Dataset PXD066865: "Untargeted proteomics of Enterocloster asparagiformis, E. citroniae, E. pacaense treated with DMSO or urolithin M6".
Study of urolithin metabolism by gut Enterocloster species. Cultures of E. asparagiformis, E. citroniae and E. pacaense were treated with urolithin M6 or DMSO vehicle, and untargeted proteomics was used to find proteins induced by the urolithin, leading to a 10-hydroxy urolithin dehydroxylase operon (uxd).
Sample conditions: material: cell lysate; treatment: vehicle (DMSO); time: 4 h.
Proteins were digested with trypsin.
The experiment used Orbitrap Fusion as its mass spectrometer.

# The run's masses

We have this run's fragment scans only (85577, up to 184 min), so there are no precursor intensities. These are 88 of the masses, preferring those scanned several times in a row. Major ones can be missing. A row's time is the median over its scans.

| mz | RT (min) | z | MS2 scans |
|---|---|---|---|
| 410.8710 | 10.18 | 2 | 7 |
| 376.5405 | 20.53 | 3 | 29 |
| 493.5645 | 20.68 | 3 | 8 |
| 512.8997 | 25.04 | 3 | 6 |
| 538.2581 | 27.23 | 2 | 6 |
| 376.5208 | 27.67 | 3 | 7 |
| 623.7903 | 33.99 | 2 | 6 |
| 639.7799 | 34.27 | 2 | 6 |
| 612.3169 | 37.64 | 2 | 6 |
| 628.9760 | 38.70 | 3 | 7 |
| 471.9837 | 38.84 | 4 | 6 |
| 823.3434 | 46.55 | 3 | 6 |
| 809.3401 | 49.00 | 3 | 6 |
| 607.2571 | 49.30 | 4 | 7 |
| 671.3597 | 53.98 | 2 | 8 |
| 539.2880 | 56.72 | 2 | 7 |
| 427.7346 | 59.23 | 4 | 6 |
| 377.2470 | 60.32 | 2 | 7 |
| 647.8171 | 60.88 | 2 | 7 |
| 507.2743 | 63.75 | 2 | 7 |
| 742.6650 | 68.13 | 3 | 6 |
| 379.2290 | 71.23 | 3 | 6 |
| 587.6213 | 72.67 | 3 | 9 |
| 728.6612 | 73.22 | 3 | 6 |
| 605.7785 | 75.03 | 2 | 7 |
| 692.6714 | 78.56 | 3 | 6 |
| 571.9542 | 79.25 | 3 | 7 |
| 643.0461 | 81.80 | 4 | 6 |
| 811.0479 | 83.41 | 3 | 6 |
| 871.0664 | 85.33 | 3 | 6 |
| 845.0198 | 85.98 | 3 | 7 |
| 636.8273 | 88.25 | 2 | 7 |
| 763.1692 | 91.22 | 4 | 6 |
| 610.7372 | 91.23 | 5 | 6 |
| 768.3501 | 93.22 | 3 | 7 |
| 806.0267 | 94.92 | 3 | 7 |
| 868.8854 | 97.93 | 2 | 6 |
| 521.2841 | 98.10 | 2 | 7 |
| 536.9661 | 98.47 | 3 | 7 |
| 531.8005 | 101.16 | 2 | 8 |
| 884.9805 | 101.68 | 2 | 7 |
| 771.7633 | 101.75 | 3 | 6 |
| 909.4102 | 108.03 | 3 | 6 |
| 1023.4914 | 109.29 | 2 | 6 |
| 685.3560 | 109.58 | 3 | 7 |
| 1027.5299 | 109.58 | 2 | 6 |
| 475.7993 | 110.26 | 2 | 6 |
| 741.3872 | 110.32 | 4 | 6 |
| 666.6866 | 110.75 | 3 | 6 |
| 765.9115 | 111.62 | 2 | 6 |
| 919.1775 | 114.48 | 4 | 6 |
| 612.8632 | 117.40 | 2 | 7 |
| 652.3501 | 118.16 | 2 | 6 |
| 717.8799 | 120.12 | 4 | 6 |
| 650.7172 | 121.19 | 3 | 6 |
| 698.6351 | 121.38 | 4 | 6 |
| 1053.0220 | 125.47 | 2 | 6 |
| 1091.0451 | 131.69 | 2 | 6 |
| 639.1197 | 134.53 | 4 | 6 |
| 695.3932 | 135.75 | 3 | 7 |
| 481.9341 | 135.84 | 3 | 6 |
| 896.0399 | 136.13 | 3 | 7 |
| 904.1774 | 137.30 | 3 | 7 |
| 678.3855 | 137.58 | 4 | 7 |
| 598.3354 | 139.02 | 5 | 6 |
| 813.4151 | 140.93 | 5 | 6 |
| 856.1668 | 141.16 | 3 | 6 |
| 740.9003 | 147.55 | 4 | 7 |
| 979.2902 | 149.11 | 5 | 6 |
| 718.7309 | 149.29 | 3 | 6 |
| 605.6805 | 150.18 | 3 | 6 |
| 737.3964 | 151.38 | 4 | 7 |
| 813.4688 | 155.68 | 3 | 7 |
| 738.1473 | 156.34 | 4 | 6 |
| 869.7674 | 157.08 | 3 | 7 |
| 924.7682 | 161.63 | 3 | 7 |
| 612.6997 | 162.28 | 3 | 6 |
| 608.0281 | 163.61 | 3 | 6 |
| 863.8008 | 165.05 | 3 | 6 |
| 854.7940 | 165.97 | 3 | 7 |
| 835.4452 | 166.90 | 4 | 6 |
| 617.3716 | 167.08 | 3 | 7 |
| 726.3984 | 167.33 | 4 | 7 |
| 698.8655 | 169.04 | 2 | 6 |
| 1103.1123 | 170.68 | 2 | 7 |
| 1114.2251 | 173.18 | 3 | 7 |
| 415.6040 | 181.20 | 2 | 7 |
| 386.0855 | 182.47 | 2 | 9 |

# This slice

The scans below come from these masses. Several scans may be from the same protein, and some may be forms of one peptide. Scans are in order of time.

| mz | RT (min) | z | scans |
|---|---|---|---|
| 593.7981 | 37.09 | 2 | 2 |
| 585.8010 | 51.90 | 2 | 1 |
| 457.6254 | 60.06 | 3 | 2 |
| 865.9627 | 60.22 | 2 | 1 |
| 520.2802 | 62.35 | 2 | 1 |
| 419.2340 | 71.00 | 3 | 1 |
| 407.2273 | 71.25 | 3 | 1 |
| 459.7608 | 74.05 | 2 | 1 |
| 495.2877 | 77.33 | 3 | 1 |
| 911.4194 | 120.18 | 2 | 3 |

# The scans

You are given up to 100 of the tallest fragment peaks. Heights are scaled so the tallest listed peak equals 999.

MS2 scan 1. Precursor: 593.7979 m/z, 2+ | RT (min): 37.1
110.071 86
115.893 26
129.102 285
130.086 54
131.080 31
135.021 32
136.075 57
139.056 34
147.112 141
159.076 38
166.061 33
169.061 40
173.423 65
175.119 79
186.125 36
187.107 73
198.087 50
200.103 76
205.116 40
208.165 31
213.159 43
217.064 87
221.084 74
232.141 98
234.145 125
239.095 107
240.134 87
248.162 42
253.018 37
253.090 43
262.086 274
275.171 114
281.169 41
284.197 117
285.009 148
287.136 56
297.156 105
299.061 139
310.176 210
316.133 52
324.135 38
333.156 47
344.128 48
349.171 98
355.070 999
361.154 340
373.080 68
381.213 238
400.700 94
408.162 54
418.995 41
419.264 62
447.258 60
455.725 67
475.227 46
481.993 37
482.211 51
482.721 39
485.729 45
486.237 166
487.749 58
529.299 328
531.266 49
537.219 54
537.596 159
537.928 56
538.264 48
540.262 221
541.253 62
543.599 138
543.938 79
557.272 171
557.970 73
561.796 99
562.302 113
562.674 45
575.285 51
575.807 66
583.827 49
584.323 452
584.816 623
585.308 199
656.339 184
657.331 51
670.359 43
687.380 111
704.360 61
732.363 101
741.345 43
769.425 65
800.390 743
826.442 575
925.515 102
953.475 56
Proposed peptides:
1) M[+15.9949]NVGLVAHDSK - very high
From: Putative methylglyoxal synthase (CLOSTASPAR_06077, C0D9X7, [Clostridium] asparagiforme)
Annotated peaks: 147.112 y1 | 234.145 y2 | 349.171 y3 | 486.237 y4 | 557.272 y5 | 656.339 y6 | 769.425 y7 | 826.442 y8 | 925.515 y9 | 262.086 b2 | 361.154 b3 | 531.266 b5 | 129.102 y1-H2O | 130.086 y1-NH3 | 198.087 b2-CH4SO | 297.156 b3-CH4SO | 344.128 b3-NH3 | 333.156 a3 | 561.796 precursor-CH4SO^2 | 284.197 int. LVA | 110.071 imm. H | 562.302 precursor-CH4SO^2 M+1

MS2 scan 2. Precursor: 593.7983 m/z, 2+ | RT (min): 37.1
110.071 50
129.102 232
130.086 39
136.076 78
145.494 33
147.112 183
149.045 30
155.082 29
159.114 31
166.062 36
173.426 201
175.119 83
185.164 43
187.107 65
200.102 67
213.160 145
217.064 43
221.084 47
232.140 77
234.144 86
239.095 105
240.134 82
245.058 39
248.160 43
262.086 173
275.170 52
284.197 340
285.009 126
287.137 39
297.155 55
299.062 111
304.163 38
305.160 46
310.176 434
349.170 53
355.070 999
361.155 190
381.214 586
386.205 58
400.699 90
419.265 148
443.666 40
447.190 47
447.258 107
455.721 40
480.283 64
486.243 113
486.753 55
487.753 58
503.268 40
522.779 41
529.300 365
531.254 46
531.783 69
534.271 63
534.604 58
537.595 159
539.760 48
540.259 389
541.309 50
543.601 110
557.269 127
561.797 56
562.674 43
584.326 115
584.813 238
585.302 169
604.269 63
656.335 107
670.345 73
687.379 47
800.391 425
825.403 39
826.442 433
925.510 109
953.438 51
Same precursor as scan 1 and at about the same time. Shared peaks include that scan's b5, y1, y2, y3, y5, y6, y8 and y9.
Proposed peptides:
1) M[+15.9949]NVGLVAHDSK - very high
From: Putative methylglyoxal synthase (CLOSTASPAR_06077, C0D9X7, [Clostridium] asparagiforme)
Annotated peaks: 147.112 y1 | 234.144 y2 | 349.170 y3 | 557.269 y5 | 656.335 y6 | 826.442 y8 | 925.510 y9 | 262.086 b2 | 361.155 b3 | 531.254 b5 | 953.438 b9 | 129.102 y1-H2O | 130.086 y1-NH3 | 245.058 b2-NH3 | 297.155 b3-CH4SO | 561.797 precursor-CH4SO^2 | 110.071 imm. H

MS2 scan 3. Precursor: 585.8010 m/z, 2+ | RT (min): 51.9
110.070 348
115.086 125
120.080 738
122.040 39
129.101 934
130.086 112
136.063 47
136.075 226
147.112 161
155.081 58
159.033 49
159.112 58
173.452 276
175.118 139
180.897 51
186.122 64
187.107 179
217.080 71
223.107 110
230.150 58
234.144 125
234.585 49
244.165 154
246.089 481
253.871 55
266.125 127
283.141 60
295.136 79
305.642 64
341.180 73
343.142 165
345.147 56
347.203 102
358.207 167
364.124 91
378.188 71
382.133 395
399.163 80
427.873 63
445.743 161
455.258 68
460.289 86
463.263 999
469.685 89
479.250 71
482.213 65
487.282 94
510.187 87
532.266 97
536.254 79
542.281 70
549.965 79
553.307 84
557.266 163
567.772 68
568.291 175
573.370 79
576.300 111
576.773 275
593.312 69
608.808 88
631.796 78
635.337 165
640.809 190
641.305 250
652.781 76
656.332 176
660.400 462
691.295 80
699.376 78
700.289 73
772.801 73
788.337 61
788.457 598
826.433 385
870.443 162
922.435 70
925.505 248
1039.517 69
Compared with scan 1, the neutral mass is about 15.99 Da lighter. Shared peaks include scan 1's y1, y2, y5, y6, y8 and y9. Moved by the same mass: scan 1's b2 to 246.089.
Proposed peptides:
1) MNVGLVAHDSK - very high
From: Putative methylglyoxal synthase (CLOSTASPAR_06077, C0D9X7, [Clostridium] asparagiforme)
Annotated peaks: 147.112 y1 | 234.144 y2 | 557.266 y5 | 656.332 y6 | 826.433 y8 | 925.505 y9 | 463.263 y9^2 | 246.089 b2 | 129.101 y1-H2O | 130.086 y1-NH3 | 110.070 imm. H

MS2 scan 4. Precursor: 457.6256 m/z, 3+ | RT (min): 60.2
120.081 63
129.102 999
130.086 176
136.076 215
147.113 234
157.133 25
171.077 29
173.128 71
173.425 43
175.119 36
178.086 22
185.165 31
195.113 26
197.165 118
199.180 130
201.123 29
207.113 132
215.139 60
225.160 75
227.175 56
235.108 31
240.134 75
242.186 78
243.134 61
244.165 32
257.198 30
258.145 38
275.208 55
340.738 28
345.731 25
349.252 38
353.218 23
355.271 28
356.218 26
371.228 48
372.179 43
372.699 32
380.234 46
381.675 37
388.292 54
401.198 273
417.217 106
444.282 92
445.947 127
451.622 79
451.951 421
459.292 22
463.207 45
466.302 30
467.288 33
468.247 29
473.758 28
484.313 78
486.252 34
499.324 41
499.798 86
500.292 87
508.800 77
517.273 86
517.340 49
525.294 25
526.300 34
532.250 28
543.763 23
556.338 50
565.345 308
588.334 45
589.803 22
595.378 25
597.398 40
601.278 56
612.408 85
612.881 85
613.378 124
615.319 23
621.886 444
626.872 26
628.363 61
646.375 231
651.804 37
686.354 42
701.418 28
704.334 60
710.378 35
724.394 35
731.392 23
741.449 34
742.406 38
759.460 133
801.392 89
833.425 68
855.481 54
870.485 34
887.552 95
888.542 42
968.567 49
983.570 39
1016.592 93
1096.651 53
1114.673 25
Proposed peptides:
1) ELLGEKSIKIIK - low
From: Glycosyltransferase, group 1 family (CLOSTASPAR_06562, C0DBA7, [Clostridium] asparagiforme), if the peptide is right
Annotated peaks: 147.113 y1 | 243.134 b2 | 356.218 b3 | 870.485 b8 | 499.798 b9^2 | 556.338 b10^2 | 612.881 b11^2 | 129.102 y1-H2O | 130.086 y1-NH3 | 242.186 y2-H2O | 355.271 y3-H2O | 499.324 y9-H2O^2 | 612.408 y11-H2O^2 | 215.139 a2 | 451.622 precursor-H2O^3 | 451.951 precursor-NH3^3 | 613.378 b11^2 M+1

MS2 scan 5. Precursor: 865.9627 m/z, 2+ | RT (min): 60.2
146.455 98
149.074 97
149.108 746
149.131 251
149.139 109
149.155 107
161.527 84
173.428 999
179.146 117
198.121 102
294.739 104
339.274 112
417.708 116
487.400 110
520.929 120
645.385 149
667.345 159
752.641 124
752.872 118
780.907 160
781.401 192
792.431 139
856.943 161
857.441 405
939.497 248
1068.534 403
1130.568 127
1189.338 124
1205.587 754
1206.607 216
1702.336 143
Proposed peptides:
1) GILNKHELYATGTTGR - high
From: Putative methylglyoxal synthase (CLOSTASPAR_06077, C0D9X7, [Clostridium] asparagiforme)
Annotated peaks: 939.497 y9 | 1068.534 y10 | 1205.587 y11 | 667.345 y12^2 | 780.907 y14^2 | 792.431 b7 | 645.385 b6-H2O | 856.943 precursor-H2O^2 | 857.441 precursor-NH3^2 | 781.401 y14^2 M+1

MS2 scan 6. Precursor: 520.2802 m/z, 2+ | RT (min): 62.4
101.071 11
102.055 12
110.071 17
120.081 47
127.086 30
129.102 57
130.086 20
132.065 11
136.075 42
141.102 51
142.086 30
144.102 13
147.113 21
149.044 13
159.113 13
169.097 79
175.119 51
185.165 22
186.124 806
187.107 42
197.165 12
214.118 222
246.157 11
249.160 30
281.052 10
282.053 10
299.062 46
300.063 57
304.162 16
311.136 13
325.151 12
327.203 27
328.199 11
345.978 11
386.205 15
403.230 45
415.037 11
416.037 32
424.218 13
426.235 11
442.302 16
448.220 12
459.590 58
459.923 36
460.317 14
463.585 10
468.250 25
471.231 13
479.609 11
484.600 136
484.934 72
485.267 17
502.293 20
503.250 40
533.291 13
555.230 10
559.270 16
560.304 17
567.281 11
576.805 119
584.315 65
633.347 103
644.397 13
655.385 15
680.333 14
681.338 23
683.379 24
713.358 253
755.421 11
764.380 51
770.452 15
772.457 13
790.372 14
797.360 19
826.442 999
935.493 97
Proposed peptides: none found

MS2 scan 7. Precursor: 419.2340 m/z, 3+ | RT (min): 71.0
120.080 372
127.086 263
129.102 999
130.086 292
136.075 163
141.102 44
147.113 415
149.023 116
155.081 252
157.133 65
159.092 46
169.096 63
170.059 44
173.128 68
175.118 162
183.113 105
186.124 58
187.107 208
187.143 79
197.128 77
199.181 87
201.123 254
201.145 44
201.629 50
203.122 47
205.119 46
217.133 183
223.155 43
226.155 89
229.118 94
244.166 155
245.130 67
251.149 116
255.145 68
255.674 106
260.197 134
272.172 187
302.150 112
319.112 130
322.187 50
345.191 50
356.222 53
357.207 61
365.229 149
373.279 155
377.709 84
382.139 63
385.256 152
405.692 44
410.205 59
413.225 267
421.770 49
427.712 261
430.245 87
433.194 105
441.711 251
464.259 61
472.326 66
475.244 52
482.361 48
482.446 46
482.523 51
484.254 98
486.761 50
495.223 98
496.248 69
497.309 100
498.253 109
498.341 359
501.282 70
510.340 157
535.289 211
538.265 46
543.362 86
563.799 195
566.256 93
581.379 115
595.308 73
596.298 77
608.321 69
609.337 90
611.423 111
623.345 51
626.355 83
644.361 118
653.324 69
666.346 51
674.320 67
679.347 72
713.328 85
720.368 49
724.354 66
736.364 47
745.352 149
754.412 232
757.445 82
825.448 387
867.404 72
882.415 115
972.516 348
Proposed peptides:
1) APNGTSLIAWPK with an M+1 precursor - moderate
From: Glycosyltransferase, group 1 family (CLOSTASPAR_06562, C0DBA7, [Clostridium] asparagiforme), if the peptide is right
Annotated peaks: 147.113 y1 | 244.166 y2 | 430.245 y3 | 501.282 y4 | 169.096 b2 | 754.412 b8 | 825.448 b9 | 129.102 y1-H2O | 130.086 y1-NH3 | 226.155 y2-H2O | 484.254 y4-NH3 | 535.289 y10-NH3^2 | 141.102 a2 | 255.145 a3 | 413.225 precursor-NH3^3 | 159.092 imm. W

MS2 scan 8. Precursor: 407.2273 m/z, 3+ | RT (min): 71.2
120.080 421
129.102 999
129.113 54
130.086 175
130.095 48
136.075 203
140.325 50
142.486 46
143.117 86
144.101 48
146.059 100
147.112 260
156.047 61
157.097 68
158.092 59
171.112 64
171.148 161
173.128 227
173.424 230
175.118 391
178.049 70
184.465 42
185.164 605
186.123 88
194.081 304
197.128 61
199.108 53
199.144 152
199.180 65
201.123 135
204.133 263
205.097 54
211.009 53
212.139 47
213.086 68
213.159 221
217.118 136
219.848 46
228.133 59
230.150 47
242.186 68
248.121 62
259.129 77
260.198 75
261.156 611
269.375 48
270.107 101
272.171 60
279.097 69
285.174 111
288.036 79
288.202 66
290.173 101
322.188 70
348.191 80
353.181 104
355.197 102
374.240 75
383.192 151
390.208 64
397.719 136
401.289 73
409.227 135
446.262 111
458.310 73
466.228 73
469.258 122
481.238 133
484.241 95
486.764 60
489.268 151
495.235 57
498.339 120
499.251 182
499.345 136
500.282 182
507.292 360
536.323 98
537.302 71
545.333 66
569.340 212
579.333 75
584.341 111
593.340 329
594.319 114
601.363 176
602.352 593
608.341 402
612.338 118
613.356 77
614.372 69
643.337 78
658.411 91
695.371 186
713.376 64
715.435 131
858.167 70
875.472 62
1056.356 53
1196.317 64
Proposed peptides:
1) KTPDGLTVFGGK - very high
From: Putative methylglyoxal synthase (CLOSTASPAR_06077, C0D9X7, [Clostridium] asparagiforme)
Annotated peaks: 147.112 y1 | 204.133 y2 | 261.156 y3 | 507.292 y5 | 608.341 y6 | 230.150 b2 | 499.251 b5 | 612.338 b6 | 713.376 b7 | 129.102 y1-H2O | 130.086 y1-NH3 | 186.123 y2-H2O | 486.764 y10-H2O^2 | 212.139 b2-H2O | 481.238 b5-H2O | 594.319 b6-H2O | 695.371 b7-H2O | 348.191 b7-H2O^2 | 397.719 b8-H2O^2 | 584.341 a6 | 270.107 int. PDG | 383.192 int. PDGL | 484.241 int. PDGLT | 120.080 imm. F

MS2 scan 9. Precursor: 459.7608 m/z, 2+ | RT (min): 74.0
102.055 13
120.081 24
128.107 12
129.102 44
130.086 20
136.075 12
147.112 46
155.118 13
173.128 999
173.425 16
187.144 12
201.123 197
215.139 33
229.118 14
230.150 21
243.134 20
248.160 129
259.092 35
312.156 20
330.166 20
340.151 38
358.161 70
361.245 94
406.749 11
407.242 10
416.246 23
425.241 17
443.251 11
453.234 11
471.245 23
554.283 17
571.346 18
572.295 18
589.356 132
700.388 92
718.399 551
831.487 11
Proposed peptides:
1) SLEEVLTK - very high
From: CobW/P47K family protein (CLOSTASPAR_04292, C0D4U6, [Clostridium] asparagiforme)
Annotated peaks: 147.112 y1 | 248.160 y2 | 361.245 y3 | 589.356 y5 | 718.399 y6 | 831.487 y7 | 416.246 y7^2 | 201.123 b2 | 330.166 b3 | 129.102 y1-H2O | 130.086 y1-NH3 | 230.150 y2-H2O | 571.346 y5-H2O | 700.388 y6-H2O | 407.242 y7-H2O^2 | 312.156 b3-H2O | 173.128 a2 | 187.144 int. LT-CO | 215.139 int. LT | 229.118 int. EV | 243.134 int. LE | 259.092 int. EE | 340.151 int. EEV-H2O | 358.161 int. EEV | 443.251 int. EVLT | 471.245 int. LEEV | 102.055 imm. E

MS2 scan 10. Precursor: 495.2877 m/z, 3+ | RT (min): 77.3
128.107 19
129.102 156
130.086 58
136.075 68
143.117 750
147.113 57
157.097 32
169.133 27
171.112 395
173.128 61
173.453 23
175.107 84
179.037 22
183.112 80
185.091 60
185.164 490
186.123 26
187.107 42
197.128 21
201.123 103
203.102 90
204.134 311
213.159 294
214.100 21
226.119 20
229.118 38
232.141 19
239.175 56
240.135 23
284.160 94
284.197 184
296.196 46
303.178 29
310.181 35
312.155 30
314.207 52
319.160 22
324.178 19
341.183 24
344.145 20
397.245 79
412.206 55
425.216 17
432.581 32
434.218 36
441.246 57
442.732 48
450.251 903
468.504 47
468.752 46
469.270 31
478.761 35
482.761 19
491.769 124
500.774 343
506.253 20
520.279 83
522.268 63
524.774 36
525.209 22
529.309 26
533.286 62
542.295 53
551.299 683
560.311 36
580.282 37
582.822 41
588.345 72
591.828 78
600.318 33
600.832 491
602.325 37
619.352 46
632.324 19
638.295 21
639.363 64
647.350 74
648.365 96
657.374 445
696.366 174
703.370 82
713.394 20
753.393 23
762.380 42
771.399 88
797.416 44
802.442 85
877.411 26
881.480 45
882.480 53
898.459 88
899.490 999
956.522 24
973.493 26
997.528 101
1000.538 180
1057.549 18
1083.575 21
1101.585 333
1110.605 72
Proposed peptides:
1) AVIVTTPVDRLDGK - very high
From: CobW/P47K family protein (CLOSTASPAR_04292, C0D4U6, [Clostridium] asparagiforme)
Annotated peaks: 147.113 y1 | 204.134 y2 | 319.160 y3 | 588.345 y5 | 703.370 y6 | 802.442 y7 | 899.490 y8 | 450.251 y8^2 | 1000.538 y9 | 500.774 y9^2 | 1101.585 y10 | 551.299 y10^2 | 600.832 y11^2 | 657.374 y12^2 | 171.112 b2 | 284.197 b3 | 129.102 y1-H2O | 130.086 y1-NH3 | 186.123 y2-H2O | 187.107 y2-NH3 | 881.480 y8-H2O | 441.246 y8-H2O^2 | 491.769 y9-H2O^2 | 1083.575 y10-H2O | 542.295 y10-H2O^2 | 591.828 y11-H2O^2 | 648.365 y12-H2O^2 | 143.117 a2 | 169.133 int. PV-CO | 173.128 int. VT-CO | 175.107 int. TT-CO | 183.112 int. VT-H2O | 185.091 int. TT-H2O | 185.164 int. VI-CO | 197.128 int. PV | 201.123 int. VT | 203.102 int. TT | 213.159 int. VI | 229.118 int. LD | 296.196 int. IVT-H2O | 312.155 int. PVD | 314.207 int. IVT | 696.366 int. PVDRLD

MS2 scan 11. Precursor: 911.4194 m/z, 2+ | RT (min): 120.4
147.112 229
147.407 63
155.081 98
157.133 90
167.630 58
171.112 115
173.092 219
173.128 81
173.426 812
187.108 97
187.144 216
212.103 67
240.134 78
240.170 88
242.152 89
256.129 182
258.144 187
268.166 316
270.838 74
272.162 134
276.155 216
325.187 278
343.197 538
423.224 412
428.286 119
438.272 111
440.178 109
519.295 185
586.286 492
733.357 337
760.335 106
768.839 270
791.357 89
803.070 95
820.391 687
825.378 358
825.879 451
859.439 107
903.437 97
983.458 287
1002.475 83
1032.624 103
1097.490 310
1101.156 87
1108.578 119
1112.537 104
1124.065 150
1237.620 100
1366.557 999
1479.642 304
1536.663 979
Proposed peptides: unassigned

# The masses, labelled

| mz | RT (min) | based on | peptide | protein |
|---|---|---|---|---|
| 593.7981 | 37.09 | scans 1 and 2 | M[+15.9949]NVGLVAHDSK | Putative methylglyoxal synthase (C0D9X7) |
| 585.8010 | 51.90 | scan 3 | MNVGLVAHDSK | Putative methylglyoxal synthase (C0D9X7) |
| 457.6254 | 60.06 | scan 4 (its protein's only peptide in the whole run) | ELLGEKSIKIIK (only a guess) | Glycosyltransferase, group 1 family (C0DBA7), if the peptide is right (rests on one peptide) |
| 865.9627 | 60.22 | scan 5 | GILNKHELYATGTTGR | Putative methylglyoxal synthase (C0D9X7) |
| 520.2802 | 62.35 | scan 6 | no label | - |
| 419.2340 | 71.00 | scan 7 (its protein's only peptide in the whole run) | APNGTSLIAWPK with an M+1 precursor (uncertain) | Glycosyltransferase, group 1 family (C0DBA7), if the peptide is right (rests on one peptide) |
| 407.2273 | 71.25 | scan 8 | KTPDGLTVFGGK | Putative methylglyoxal synthase (C0D9X7) |
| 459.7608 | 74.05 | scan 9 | SLEEVLTK | CobW/P47K family protein (C0D4U6) |
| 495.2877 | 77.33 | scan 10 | AVIVTTPVDRLDGK | CobW/P47K family protein (C0D4U6) |
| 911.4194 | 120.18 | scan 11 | no label | - |

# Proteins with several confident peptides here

- Scans 1, 2, 3, 5 and 8: 3 peptides of Putative methylglyoxal synthase (CLOSTASPAR_06077, C0D9X7, [Clostridium] asparagiforme). These scans cover residues 1-11, 24-39 and 395-406 of its 455 residues.
- Scans 9 and 10: 2 peptides of CobW/P47K family protein (CLOSTASPAR_04292, C0D4U6, [Clostridium] asparagiforme). These scans cover residues 75-82 and 176-189 of its 222 residues.